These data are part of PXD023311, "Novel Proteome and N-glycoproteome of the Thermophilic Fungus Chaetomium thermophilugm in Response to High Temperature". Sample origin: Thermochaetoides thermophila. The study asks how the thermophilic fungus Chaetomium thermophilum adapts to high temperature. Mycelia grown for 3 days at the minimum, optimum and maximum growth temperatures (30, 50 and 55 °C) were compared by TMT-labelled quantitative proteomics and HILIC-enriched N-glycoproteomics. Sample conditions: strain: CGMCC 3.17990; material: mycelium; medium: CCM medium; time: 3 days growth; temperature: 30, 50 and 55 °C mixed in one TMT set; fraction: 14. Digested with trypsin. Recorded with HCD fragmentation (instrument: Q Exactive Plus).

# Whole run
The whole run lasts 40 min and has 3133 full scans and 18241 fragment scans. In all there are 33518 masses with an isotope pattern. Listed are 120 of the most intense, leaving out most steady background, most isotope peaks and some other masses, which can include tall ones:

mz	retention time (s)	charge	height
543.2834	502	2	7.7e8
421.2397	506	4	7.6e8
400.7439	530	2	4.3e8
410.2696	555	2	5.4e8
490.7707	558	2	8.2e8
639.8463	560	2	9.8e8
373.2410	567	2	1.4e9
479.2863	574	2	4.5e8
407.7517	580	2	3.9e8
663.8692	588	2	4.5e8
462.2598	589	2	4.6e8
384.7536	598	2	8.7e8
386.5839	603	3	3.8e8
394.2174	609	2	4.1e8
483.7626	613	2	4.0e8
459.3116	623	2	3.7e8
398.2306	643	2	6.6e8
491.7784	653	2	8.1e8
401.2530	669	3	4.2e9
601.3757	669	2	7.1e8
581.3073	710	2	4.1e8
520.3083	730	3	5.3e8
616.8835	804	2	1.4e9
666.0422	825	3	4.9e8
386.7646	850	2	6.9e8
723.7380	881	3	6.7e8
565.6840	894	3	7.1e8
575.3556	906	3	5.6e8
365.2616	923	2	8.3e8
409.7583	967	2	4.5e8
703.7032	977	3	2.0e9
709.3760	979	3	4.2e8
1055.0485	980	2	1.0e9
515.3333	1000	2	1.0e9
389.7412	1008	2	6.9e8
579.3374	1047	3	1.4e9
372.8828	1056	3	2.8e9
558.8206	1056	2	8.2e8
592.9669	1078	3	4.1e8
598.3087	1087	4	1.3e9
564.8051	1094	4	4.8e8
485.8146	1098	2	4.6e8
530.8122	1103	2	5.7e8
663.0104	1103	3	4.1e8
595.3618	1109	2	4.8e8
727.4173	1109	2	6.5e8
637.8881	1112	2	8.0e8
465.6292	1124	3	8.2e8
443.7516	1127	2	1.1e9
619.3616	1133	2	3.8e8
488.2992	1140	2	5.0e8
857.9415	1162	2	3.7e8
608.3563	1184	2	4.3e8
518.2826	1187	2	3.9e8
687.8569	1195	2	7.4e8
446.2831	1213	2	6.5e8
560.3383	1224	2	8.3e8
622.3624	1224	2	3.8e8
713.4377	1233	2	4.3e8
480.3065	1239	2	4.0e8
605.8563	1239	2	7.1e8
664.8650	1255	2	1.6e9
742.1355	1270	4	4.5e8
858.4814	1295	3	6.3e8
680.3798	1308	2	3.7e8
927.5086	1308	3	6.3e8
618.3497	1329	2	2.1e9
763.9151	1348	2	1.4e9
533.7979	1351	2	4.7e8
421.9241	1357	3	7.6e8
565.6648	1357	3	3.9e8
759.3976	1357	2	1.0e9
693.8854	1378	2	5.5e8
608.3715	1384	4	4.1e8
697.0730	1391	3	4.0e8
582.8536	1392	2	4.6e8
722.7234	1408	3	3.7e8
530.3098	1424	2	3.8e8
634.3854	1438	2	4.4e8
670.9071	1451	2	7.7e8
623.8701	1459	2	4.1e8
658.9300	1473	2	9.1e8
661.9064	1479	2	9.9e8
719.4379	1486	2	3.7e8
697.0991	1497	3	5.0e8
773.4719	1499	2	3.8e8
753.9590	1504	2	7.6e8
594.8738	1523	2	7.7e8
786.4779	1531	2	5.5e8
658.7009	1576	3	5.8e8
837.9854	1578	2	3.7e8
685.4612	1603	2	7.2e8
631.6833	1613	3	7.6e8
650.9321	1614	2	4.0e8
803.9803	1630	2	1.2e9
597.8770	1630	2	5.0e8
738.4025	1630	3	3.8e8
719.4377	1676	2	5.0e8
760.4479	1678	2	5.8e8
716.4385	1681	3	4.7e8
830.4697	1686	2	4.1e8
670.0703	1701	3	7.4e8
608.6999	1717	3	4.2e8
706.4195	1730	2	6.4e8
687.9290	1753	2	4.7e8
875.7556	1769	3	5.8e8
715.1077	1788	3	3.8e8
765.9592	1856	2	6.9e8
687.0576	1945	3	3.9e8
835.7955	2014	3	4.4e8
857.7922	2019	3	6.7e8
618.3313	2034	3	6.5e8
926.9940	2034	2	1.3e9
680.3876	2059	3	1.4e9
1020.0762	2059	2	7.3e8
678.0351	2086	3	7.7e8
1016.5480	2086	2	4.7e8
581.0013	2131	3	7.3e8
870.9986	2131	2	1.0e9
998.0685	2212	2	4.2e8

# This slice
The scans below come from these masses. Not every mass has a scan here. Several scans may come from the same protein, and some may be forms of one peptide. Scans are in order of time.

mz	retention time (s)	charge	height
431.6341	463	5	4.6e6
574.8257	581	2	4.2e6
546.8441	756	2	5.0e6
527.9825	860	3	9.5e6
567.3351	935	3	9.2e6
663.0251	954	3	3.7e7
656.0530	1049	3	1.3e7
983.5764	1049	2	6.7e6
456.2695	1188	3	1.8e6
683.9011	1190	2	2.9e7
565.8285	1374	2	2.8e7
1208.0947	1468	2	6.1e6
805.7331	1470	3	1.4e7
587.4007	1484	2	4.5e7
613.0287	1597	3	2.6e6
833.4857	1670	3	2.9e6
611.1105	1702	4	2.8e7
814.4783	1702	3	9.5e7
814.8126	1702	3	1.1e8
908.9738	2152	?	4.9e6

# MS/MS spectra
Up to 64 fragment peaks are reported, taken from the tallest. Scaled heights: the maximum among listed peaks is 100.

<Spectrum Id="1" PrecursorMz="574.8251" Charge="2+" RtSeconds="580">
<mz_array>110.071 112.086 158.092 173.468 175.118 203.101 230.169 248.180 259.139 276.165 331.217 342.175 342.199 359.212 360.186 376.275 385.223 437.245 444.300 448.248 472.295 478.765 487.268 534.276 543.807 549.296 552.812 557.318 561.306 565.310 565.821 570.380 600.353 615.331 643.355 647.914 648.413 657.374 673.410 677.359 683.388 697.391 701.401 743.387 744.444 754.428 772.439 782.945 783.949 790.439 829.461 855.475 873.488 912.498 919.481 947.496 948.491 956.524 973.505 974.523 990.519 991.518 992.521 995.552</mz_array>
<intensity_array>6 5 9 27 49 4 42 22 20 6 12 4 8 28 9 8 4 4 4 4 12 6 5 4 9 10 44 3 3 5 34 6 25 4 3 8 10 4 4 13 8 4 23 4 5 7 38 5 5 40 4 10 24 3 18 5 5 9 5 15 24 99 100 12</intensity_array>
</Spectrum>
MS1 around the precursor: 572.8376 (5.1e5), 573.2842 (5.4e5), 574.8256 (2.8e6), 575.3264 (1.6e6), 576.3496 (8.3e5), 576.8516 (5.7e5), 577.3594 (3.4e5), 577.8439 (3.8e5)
Best candidate: [+229.1629]-ELQM[+15.9949]ARR 40%
Protein: PH domain-containing protein (CTHT_0026310, G0S6I2, Chaetomium thermophilum), if the peptide is right
Explained peaks: 175.118 [y1]; 230.169 [intact tag]; 790.439 [y6]; 565.821 [p-H2O++]; 359.212 [b1]; 600.353 [b3]; 974.523 [b6]; 677.359 [y5]; 472.295 [b2]; 331.217 [y2]; 549.296 [y4]; 158.092 [y1-NH3]; 956.524 [b6-H2O]; 683.388 [b4-CH4SO]; 754.428 [b5-CH4SO]; 478.765 [b6-H2O++]; 112.086 [imm R-NH3]; 444.300 [a2]; 385.223 [y3-NH3]

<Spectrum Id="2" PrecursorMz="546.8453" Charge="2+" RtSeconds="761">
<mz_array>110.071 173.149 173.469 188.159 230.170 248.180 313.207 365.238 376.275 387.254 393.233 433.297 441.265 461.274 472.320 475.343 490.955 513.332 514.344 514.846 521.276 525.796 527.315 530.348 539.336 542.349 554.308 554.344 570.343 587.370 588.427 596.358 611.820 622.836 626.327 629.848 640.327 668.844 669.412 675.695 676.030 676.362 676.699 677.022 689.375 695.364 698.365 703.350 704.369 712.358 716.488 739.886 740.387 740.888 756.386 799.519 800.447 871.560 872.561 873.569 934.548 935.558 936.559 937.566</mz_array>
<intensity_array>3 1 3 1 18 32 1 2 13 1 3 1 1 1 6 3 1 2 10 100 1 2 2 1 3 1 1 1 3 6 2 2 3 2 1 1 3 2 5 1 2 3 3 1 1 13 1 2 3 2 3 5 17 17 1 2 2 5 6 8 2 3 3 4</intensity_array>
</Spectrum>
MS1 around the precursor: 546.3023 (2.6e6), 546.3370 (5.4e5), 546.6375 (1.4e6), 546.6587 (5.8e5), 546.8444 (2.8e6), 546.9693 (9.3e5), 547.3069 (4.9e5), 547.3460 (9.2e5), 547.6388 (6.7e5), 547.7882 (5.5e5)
Best candidate: no reliable match

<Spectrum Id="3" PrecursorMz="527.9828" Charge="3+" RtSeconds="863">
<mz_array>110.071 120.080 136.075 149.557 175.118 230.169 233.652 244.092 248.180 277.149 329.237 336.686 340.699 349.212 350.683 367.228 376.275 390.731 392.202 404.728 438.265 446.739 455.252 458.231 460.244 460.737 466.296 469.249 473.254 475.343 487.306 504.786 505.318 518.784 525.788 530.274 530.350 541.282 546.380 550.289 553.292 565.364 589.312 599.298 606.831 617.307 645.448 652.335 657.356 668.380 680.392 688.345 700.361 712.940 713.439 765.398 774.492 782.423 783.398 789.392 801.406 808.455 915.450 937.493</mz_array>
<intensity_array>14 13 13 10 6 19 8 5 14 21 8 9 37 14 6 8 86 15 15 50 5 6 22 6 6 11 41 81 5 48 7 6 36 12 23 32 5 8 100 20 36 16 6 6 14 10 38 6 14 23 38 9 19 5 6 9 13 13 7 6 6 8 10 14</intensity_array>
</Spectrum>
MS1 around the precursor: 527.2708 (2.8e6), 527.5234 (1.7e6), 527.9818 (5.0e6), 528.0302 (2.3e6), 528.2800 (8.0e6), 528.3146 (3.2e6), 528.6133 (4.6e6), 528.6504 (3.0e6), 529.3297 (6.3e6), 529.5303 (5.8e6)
Best candidate: [+229.1629]-VHVDQEVAVK[+229.1629] 99%
Protein: Delta(24)-sterol reductase (CTHT_0043670, G0S8W5, Chaetomium thermophilum)
Explained peaks: 546.380 [y3]; 376.275 [y1]; 469.249 [b6++]; 404.728 [b5++]; 475.343 [y2]; 466.296 [b2]; 645.448 [y4]; 680.392 [b4]; 340.699 [b4++]; 230.169 [intact tag]; 565.364 [b3]; 110.071 [imm H]; 937.493 [b6]; 774.492 [y5]; 518.784 [b7++]; 460.737 [b6-NH3++]; 808.455 [b5]; 233.652 [b2++]; 329.237 [b1]; 460.244 [b6-H2O++]; 244.092 [int DQ]

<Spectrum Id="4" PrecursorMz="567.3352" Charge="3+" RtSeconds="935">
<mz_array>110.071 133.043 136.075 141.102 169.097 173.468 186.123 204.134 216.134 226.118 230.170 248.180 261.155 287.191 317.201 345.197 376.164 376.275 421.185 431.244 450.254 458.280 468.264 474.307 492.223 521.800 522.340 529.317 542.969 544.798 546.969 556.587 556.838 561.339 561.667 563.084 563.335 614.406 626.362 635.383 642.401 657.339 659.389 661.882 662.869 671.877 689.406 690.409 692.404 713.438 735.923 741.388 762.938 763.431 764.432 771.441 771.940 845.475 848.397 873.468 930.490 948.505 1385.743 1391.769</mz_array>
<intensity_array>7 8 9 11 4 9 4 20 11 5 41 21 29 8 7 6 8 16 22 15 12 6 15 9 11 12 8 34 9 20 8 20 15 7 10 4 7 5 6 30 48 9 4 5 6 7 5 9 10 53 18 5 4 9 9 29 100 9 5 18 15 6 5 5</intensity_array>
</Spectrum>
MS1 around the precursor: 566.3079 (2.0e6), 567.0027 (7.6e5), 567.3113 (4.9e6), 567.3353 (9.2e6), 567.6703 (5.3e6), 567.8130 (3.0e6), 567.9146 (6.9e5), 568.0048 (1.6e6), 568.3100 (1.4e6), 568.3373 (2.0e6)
Best candidate: [+229.1629]-SNPEYFK[+229.1629]K[+229.1629] 90%
Protein: Defective in cullin neddylation protein (CTHT_0072200, G0SFU8, Chaetomium thermophilum)
Explained peaks: 230.170 [intact tag]; 635.383 [y6++]; 376.275 [y1]; 431.244 [b2]; 692.404 [y7++]; 136.075 [imm Y]; 657.339 [b4]; 522.340 [y4++]; 561.339 [p-H2O+++]; 317.201 [b1]; 662.869 [b7++]

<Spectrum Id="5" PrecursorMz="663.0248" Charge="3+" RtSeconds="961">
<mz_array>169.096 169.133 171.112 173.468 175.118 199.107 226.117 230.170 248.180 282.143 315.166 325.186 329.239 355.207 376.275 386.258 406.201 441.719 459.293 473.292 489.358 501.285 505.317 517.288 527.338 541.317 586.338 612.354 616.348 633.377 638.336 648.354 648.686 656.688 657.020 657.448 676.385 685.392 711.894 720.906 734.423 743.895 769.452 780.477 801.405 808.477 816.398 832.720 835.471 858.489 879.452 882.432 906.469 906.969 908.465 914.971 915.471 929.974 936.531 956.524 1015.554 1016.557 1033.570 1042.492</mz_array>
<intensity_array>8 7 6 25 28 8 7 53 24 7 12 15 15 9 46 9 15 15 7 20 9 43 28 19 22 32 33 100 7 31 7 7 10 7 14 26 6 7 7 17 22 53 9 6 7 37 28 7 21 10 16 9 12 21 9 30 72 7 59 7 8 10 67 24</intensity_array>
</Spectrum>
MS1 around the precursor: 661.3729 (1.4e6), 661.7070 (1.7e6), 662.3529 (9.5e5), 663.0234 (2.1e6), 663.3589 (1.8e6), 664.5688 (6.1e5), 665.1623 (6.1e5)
Best candidate: [+229.1629]-GVDSK[+229.1629]PEPTAWGER 98%
Protein: Actin-related protein 2/3 complex subunit (CTHT_0054040, G0SBL8, Chaetomium thermophilum)
Explained peaks: 230.170 [intact tag]; 743.895 [y11++]; 501.285 [b3]; 586.338 [b7++]; 175.118 [y1]; 816.398 [y7]; 1042.492 [y9]; 906.969 [b13++]; 473.292 [b5++]; 720.906 [b10++]; 657.020 [p-H2O+++]; 386.258 [b2]; 685.392 [b9++]; 801.405 [y12++]; 676.385 [b9-H2O++]

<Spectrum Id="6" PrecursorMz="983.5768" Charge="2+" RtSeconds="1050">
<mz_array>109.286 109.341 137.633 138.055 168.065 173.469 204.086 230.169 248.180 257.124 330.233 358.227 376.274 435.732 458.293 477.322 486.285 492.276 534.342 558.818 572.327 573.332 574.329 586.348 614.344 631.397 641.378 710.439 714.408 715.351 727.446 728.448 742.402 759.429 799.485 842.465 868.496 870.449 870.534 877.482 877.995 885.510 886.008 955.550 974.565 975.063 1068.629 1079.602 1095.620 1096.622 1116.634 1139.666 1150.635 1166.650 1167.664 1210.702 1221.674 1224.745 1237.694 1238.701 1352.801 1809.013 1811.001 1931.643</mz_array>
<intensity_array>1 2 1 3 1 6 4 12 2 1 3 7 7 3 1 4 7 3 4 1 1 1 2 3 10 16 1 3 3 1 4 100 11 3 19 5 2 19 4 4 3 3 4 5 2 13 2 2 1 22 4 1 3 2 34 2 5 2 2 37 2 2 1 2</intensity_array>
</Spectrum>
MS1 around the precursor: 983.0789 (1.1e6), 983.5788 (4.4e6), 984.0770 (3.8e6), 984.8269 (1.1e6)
Best candidate: [+229.1629]-QQQQQLLAAPPGTK[+229.1629] 99%
Protein: Ras-like protein (CTHT_0051640, G0SDF9, Chaetomium thermophilum)
Explained peaks: 728.448 [y5]; 1238.701 [b9]; 1167.664 [b8]; 1096.622 [b7]; 799.485 [y6]; 631.397 [y4]; 975.063 [p-NH3++]; 230.169 [intact tag]; 742.402 [b4]; 614.344 [b3]; 376.274 [y1]; 358.227 [b1]; 486.285 [b2]; 1221.674 [b9-NH3]; 534.342 [y3]; 477.322 [y2]; 714.408 [a4]; 710.439 [y5-H2O]; 330.233 [a1]; 1150.635 [b8-NH3]; 586.348 [a3]; 974.565 [p-H2O++]; 1068.629 [a7]; 1224.745 [y10]; 1210.702 [a9]; 1079.602 [b7-NH3]; 1352.801 [y11]; 458.293 [a2]; 1139.666 [a8]; 257.124 [int QQ]

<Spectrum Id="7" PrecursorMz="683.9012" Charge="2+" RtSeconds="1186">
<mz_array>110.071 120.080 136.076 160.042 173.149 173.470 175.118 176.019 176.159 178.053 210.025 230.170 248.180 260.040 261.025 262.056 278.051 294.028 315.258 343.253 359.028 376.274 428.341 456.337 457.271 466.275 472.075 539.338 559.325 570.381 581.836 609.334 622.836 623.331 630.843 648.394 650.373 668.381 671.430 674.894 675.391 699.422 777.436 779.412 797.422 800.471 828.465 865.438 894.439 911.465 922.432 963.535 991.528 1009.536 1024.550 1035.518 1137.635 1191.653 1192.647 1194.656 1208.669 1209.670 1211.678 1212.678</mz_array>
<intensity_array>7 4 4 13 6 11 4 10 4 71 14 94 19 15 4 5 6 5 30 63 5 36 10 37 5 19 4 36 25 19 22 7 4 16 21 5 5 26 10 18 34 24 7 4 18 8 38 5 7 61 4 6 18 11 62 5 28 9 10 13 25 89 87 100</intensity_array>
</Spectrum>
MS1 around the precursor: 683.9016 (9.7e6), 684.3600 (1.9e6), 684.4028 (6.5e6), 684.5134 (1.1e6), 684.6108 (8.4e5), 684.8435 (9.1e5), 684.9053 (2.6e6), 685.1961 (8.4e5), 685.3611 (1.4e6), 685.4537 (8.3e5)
Best candidate: [+229.1629]-LINEEYK[+229.1629] 99%
Protein: Histone-binding protein RBBP4-like N-terminal domain-containing protein (CTHT_0028490, G0S7Q9, Chaetomium thermophilum)
Explained peaks: 230.170 [intact tag]; 343.253 [b1]; 1024.550 [y6]; 911.465 [y5]; 828.465 [b5]; 456.337 [b2]; 539.338 [y2]; 376.274 [y1]; 675.391 [p-NH3++]; 315.258 [a1]; 668.381 [y3]; 699.422 [b4]; 570.381 [b3]; 797.422 [y4]; 991.528 [b6]; 674.894 [p-H2O++]; 671.430 [a4]; 428.341 [a2]; 800.471 [a5]; 894.439 [y5-NH3]; 963.535 [a6]; 650.373 [y3-H2O]; 779.412 [y4-H2O]; 136.076 [imm Y]

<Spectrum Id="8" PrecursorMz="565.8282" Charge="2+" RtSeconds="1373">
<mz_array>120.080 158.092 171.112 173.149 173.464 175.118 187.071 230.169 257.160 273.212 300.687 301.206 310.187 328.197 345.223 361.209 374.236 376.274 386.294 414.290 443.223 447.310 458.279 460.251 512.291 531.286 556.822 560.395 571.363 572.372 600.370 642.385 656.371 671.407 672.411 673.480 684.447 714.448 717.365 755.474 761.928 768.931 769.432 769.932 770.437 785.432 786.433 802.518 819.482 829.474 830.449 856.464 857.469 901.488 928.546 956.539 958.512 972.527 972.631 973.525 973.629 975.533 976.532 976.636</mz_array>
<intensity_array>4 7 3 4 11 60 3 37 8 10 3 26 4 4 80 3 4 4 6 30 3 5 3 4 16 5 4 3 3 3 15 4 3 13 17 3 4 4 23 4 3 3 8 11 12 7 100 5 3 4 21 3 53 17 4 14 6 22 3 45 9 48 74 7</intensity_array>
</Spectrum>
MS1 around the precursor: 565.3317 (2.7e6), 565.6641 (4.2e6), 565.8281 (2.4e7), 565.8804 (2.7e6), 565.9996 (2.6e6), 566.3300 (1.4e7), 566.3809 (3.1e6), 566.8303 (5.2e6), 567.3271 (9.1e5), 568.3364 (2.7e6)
Best candidate: [+229.1629]-AIWADAVR 99%
Protein: Aminoglycoside phosphotransferase domain-containing protein (CTHT_0003060, G0RZI3, Chaetomium thermophilum)
Explained peaks: 786.433 [b5]; 345.223 [y3]; 175.118 [y1]; 857.469 [b6]; 230.169 [intact tag]; 414.290 [b2]; 301.206 [b1]; 717.365 [y6]; 830.449 [y7]; 600.370 [b3]; 956.539 [b7]; 671.407 [b4]; 273.212 [a1]; 257.160 [y2-NH3]; 158.092 [y1-NH3]; 386.294 [a2]; 531.286 [y5]; 829.474 [a6]; 928.546 [a7]; 328.197 [y3-NH3]; 460.251 [y4]; 556.822 [p-H2O++]; 572.372 [a3]; 171.112 [int AV]; 443.223 [y4-NH3]; 187.071 [int AD]

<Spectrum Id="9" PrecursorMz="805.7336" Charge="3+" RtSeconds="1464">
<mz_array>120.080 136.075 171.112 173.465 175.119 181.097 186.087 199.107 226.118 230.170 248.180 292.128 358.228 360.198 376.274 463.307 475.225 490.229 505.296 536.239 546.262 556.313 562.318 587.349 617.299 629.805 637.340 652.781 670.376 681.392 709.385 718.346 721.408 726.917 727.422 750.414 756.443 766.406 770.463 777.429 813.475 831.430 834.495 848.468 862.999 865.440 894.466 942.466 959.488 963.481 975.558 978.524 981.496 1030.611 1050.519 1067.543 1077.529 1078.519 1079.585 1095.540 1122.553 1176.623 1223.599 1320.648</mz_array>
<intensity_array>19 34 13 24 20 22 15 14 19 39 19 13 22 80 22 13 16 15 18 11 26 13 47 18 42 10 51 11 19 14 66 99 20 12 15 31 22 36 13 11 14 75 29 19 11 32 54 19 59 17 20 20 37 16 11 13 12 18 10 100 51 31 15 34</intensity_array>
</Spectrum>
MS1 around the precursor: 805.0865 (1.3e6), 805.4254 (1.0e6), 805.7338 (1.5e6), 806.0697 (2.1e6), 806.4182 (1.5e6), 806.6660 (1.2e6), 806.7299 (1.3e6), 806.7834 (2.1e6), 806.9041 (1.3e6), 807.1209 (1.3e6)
Best candidate: [+229.1629]-QFGFGQSNPTYQLTAADGQR 99%
Protein: Aminoglycoside phosphotransferase domain-containing protein (CTHT_0003060, G0RZI3, Chaetomium thermophilum)
Explained peaks: 1095.540 [b8]; 718.346 [y7]; 360.198 [y3]; 831.430 [y8]; 709.385 [b4]; 959.488 [y9]; 894.466 [b6]; 1122.553 [y10]; 562.318 [b3]; 617.299 [y6]; 230.170 [intact tag]; 981.496 [b7]; 766.406 [b5]; 136.075 [imm Y]; 1320.648 [y12]; 546.262 [y5]; 181.097 [int PT-H2O]; 358.228 [b1]; 175.119 [y1]; 120.080 [imm F]; 942.466 [y9-NH3]; 1078.519 [b8-NH3]; 505.296 [b2]; 963.481 [b7-H2O]; 475.225 [y4]; 490.229 [int PTYQ]; 186.087 [int GQ]; 1223.599 [y11]; 199.107 [int PT]; 681.392 [a4]; 292.128 [int YQ]; 1067.543 [a8]; 171.112 [int PT-CO]; 1077.529 [b8-H2O]

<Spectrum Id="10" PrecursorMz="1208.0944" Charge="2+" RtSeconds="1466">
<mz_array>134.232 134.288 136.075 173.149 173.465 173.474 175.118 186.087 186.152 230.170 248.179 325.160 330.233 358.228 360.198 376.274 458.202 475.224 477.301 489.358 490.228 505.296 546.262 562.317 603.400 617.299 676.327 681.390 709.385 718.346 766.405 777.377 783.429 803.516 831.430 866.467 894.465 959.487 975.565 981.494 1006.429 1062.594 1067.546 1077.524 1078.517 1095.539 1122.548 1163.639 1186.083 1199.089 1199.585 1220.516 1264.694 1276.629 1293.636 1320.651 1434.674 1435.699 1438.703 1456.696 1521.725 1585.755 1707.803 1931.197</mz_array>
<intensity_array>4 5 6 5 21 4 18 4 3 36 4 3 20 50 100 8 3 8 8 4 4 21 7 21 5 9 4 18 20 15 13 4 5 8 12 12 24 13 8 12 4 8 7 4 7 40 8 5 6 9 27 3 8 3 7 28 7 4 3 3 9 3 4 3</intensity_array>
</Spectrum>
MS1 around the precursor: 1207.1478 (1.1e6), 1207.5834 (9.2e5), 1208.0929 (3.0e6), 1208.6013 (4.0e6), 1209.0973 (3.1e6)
The same neutral mass as scan 9, at another charge and at about the same time. Recurring here: scan 9's y4, y5, y6, y7, y8, y9, y10 and y12.
Best candidate: [+229.1629]-QFGFGQSNPTYQLTAADGQR 99%
Protein: Aminoglycoside phosphotransferase domain-containing protein (CTHT_0003060, G0RZI3, Chaetomium thermophilum)
Explained peaks: 360.198 [y3]; 358.228 [b1]; 1095.539 [b8]; 230.170 [intact tag]; 1320.651 [y12]; 1199.585 [p-NH3++]; 894.465 [b6]; 562.317 [b3]; 505.296 [b2]; 330.233 [a1]; 709.385 [b4]; 681.390 [a4]; 175.118 [y1]; 718.346 [y7]; 959.487 [y9]; 766.405 [b5]; 981.494 [b7]; 866.467 [a6]; 831.430 [y8]; 1199.089 [p-H2O++]; 617.299 [y6]; 1521.725 [y14]; 1122.548 [y10]; 477.301 [a2]; 475.224 [y4]; 1078.517 [b8-NH3]; 546.262 [y5]; 1067.546 [a8]; 1293.636 [b10]; 136.075 [imm Y]; 186.087 [int GQ]; 1077.524 [b8-H2O]; 490.228 [int PTYQ]; 1456.696 [b11]; 1438.703 [b11-H2O]; 458.202 [y4-NH3]

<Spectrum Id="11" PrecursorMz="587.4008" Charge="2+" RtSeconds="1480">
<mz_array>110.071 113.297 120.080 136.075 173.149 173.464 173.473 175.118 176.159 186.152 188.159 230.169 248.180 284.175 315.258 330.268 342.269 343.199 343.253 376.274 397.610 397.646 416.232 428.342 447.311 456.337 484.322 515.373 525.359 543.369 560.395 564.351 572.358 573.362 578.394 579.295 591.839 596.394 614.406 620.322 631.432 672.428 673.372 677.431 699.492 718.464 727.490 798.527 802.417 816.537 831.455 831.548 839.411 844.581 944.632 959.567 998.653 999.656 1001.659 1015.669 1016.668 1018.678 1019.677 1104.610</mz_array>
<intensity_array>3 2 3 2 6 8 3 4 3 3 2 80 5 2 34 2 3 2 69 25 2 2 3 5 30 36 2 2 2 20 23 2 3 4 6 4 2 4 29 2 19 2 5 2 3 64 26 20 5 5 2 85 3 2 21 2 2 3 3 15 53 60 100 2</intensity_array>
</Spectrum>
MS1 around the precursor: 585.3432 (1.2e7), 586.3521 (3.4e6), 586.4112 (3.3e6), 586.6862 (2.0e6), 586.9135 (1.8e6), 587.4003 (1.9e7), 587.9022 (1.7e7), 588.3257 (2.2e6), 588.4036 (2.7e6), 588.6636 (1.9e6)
Best candidate: [+229.1629]-IISALAK[+229.1629] 99%
Protein: Aminoglycoside phosphotransferase domain-containing protein (CTHT_0003060, G0RZI3, Chaetomium thermophilum)
Explained peaks: 831.548 [y6]; 230.169 [intact tag]; 343.253 [b1]; 718.464 [y5]; 456.337 [b2]; 315.258 [a1]; 447.311 [y2]; 614.406 [b4]; 727.490 [b5]; 376.274 [y1]; 560.395 [y3]; 798.527 [b6]; 543.369 [b3]; 631.432 [y4]; 578.394 [p-H2O++]; 428.342 [a2]; 596.394 [b4-H2O]; 699.492 [a5]; 525.359 [b3-H2O]; 515.373 [a3]; 343.199 [int SALA]

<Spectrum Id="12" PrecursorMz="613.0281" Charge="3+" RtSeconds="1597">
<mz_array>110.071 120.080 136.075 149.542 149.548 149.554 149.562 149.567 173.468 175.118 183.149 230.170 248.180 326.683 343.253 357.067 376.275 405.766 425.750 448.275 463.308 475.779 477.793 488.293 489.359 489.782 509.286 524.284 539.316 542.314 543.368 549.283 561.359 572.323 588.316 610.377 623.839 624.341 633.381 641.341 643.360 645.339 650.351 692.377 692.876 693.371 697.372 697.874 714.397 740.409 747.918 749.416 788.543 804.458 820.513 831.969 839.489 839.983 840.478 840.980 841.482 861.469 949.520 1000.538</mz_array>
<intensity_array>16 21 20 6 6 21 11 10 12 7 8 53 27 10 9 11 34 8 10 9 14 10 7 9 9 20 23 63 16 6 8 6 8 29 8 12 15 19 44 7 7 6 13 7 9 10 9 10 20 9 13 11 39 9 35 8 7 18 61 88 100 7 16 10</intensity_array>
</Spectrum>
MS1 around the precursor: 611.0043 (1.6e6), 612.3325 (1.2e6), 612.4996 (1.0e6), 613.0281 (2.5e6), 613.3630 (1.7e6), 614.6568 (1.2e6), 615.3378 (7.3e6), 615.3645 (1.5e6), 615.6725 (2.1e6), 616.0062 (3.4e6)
Best candidate: [+229.1629]-LNDAAFRPIFSK[+229.1629] 99%
Protein: U3 small nucleolar RNA-associated protein 10 (CTHT_0024640, G0S5L1, Chaetomium thermophilum)
Explained peaks: 230.170 [intact tag]; 633.381 [y9++]; 820.513 [y5]; 376.275 [y1]; 572.323 [b3]; 509.286 [b7++]; 120.080 [imm F]; 714.397 [b5]; 463.308 [y2]; 747.918 [y11++]; 610.377 [y3]; 1000.538 [b7-NH3]; 343.253 [b1]; 697.372 [b5-NH3]; 861.469 [b6]; 643.360 [b4]

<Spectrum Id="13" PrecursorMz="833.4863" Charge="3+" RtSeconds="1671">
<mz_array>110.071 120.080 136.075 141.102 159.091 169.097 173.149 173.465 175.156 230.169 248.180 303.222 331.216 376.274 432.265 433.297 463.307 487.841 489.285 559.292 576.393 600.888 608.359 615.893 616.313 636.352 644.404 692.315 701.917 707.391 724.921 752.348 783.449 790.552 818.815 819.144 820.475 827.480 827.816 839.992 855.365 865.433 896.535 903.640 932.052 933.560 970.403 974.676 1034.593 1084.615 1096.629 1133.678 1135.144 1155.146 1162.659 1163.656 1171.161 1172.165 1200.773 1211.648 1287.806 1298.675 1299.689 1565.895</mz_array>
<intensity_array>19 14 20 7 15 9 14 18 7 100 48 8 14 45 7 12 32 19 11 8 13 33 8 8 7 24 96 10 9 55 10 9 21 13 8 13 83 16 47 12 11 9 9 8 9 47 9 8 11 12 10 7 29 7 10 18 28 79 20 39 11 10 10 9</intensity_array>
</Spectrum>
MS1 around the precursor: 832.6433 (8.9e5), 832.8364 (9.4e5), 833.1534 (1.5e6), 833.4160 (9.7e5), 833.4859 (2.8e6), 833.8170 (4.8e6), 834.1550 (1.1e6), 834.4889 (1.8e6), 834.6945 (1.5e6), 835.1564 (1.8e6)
Best candidate: unidentified

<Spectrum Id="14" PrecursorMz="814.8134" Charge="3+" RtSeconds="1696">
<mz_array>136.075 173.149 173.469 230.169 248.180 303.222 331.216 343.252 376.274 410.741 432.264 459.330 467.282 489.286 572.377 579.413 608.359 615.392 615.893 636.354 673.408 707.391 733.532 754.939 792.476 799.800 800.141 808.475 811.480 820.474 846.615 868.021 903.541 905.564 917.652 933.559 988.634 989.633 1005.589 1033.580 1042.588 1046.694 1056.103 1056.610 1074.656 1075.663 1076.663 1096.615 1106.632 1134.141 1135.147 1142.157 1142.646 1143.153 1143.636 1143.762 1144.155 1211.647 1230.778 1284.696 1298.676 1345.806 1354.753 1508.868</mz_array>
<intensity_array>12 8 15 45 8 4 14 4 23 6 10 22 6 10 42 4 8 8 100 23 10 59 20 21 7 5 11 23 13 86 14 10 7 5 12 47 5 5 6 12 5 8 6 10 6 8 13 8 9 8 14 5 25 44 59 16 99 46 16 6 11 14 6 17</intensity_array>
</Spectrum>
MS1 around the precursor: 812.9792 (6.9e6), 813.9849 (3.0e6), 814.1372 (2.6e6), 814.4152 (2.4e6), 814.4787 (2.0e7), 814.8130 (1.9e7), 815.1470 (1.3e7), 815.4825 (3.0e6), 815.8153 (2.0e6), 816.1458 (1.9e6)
Best candidate: [+229.1629]-TTGFALIYDSPEALK[+229.1629]K[+229.1629] selected as M+1 99%
Protein: Small ribosomal subunit protein eS24 (CTHT_0041970.2, P0CU28, Chaetomium thermophilum)
Explained peaks: 615.893 [y7++]; 820.474 [b6]; 707.391 [b5]; 933.559 [b7]; 1211.647 [b9]; 230.169 [intact tag]; 572.377 [y6++]; 376.274 [y1]; 808.475 [p-H2O+++]; 636.354 [b4]; 459.330 [y4++]; 754.939 [y9++]; 733.532 [y2]; 1508.868 [y9]; 1230.778 [y7]; 331.216 [b1]; 846.615 [y3]; 1345.806 [y8]; 811.480 [y10++]; 136.075 [imm Y]; 917.652 [y4]; 1033.580 [b15++]; 1298.676 [b10]; 489.286 [b3]; 868.021 [y11++]; 432.264 [b2]; 1056.610 [y15++ isotope]; 673.408 [y8++]; 1096.615 [b8]; 608.359 [a4]; 1046.694 [y5]; 903.541 [y12++]; 792.476 [a6]; 1005.589 [y14++]; 1056.103 [y15++]; 905.564 [a7]; 303.222 [a1]

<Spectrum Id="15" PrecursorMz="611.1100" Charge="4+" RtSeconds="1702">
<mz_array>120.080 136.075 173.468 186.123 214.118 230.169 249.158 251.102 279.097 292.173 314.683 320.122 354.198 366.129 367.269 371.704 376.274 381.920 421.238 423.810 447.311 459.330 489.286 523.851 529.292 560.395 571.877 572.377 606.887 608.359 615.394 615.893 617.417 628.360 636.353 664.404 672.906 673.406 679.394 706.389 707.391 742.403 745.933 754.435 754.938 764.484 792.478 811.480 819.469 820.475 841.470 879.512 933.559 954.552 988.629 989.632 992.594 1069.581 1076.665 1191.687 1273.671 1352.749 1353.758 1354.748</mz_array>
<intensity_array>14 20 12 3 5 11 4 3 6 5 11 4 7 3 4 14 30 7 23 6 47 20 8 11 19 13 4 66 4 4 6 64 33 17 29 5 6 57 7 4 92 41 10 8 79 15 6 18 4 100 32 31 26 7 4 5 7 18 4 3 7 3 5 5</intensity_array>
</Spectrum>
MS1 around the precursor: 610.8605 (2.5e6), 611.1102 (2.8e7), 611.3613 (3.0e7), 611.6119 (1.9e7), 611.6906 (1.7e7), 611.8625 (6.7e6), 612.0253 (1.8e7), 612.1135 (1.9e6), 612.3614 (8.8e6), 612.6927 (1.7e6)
Best candidate: [+229.1629]-TTGFALIYDSPEALK[+229.1629]K[+229.1629] 99%
Protein: Small ribosomal subunit protein eS24 (CTHT_0041970.2, P0CU28, Chaetomium thermophilum)
Explained peaks: 820.475 [b6]; 707.391 [b5]; 754.938 [y9++]; 572.377 [y6++]; 615.893 [y7++]; 673.406 [y8++]; 376.274 [y1]; 636.353 [b4]; 933.559 [b7]; 459.330 [y4++]; 136.075 [imm Y]; 811.480 [y10++]; 120.080 [imm F]; 523.851 [y5++]; 230.169 [intact tag]; 745.933 [y9-H2O++]; 489.286 [b3]; 381.920 [y6+++]; 679.394 [a5]; 279.097 [int YD]; 792.478 [a6]; 423.810 [y3++]; 664.404 [y8-H2O++]; 608.359 [a4]; 367.269 [y2++]; 606.887 [y7-H2O++]; 366.129 [int YDS]; 251.102 [int YD-CO]
Likely co-fragmented peptide: [+229.1629]-GNQVNVIDFGLAK[+229.1629], 3+, precursor 611.69. Ions: 447.311 [y2]; 529.292 [b3]; 560.395 [y3]; 617.417 [y4]; 628.360 [b4]; 742.403 [b5]; 764.484 [y5]; 841.470 [b6]; 879.512 [y6]; 954.552 [b7]; 992.594 [y7]; 1069.581 [b8]; 1273.671 [b10]

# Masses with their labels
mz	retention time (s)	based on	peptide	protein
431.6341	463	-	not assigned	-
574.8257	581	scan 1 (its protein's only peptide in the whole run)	[+229.1629]-ELQM[+15.9949]ARR (only a guess)	PH domain-containing protein (G0S6I2), if the peptide is right (rests on one peptide)
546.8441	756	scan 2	not assigned	-
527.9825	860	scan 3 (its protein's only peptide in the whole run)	[+229.1629]-VHVDQEVAVK[+229.1629]	Delta(24)-sterol reductase (G0S8W5) (rests on one peptide)
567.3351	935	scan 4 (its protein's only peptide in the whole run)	[+229.1629]-SNPEYFK[+229.1629]K[+229.1629]	Defective in cullin neddylation protein (G0SFU8) (rests on one peptide)
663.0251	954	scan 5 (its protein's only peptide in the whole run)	[+229.1629]-GVDSK[+229.1629]PEPTAWGER	Actin-related protein 2/3 complex subunit (G0SBL8) (rests on one peptide)
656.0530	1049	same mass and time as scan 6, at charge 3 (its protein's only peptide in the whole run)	[+229.1629]-QQQQQLLAAPPGTK[+229.1629]	Ras-like protein (G0SDF9) (rests on one peptide)
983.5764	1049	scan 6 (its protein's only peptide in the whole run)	[+229.1629]-QQQQQLLAAPPGTK[+229.1629]	Ras-like protein (G0SDF9) (rests on one peptide)
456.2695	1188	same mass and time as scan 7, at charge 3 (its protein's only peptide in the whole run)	[+229.1629]-LINEEYK[+229.1629]	Histone-binding protein RBBP4-like N-terminal domain-containing protein (G0S7Q9) (rests on one peptide)
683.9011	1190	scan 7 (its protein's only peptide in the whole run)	[+229.1629]-LINEEYK[+229.1629]	Histone-binding protein RBBP4-like N-terminal domain-containing protein (G0S7Q9) (rests on one peptide)
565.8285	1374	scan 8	[+229.1629]-AIWADAVR	Aminoglycoside phosphotransferase domain-containing protein (G0RZI3)
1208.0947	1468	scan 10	[+229.1629]-QFGFGQSNPTYQLTAADGQR	Aminoglycoside phosphotransferase domain-containing protein (G0RZI3)
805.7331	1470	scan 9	[+229.1629]-QFGFGQSNPTYQLTAADGQR	Aminoglycoside phosphotransferase domain-containing protein (G0RZI3)
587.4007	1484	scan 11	[+229.1629]-IISALAK[+229.1629]	Aminoglycoside phosphotransferase domain-containing protein (G0RZI3)
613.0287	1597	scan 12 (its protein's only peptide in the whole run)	[+229.1629]-LNDAAFRPIFSK[+229.1629]	U3 small nucleolar RNA-associated protein 10 (G0S5L1) (rests on one peptide)
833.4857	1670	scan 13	not assigned	-
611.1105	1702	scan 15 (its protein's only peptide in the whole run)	[+229.1629]-TTGFALIYDSPEALK[+229.1629]K[+229.1629]	CTHT_0041970.2 (rests on one peptide)
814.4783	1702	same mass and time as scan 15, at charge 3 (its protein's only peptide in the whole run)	[+229.1629]-TTGFALIYDSPEALK[+229.1629]K[+229.1629]	CTHT_0041970.2 (rests on one peptide)
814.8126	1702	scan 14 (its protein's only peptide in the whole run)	[+229.1629]-TTGFALIYDSPEALK[+229.1629]K[+229.1629] selected as M+1	CTHT_0041970.2 (rests on one peptide)
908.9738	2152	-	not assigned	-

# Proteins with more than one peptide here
- Scans 8, 9, 10 and 11: 3 peptides of Aminoglycoside phosphotransferase domain-containing protein (CTHT_0003060, G0RZI3, Chaetomium thermophilum). These scans cover residues 33-52, 77-83 and 131-138 of its 406 residues.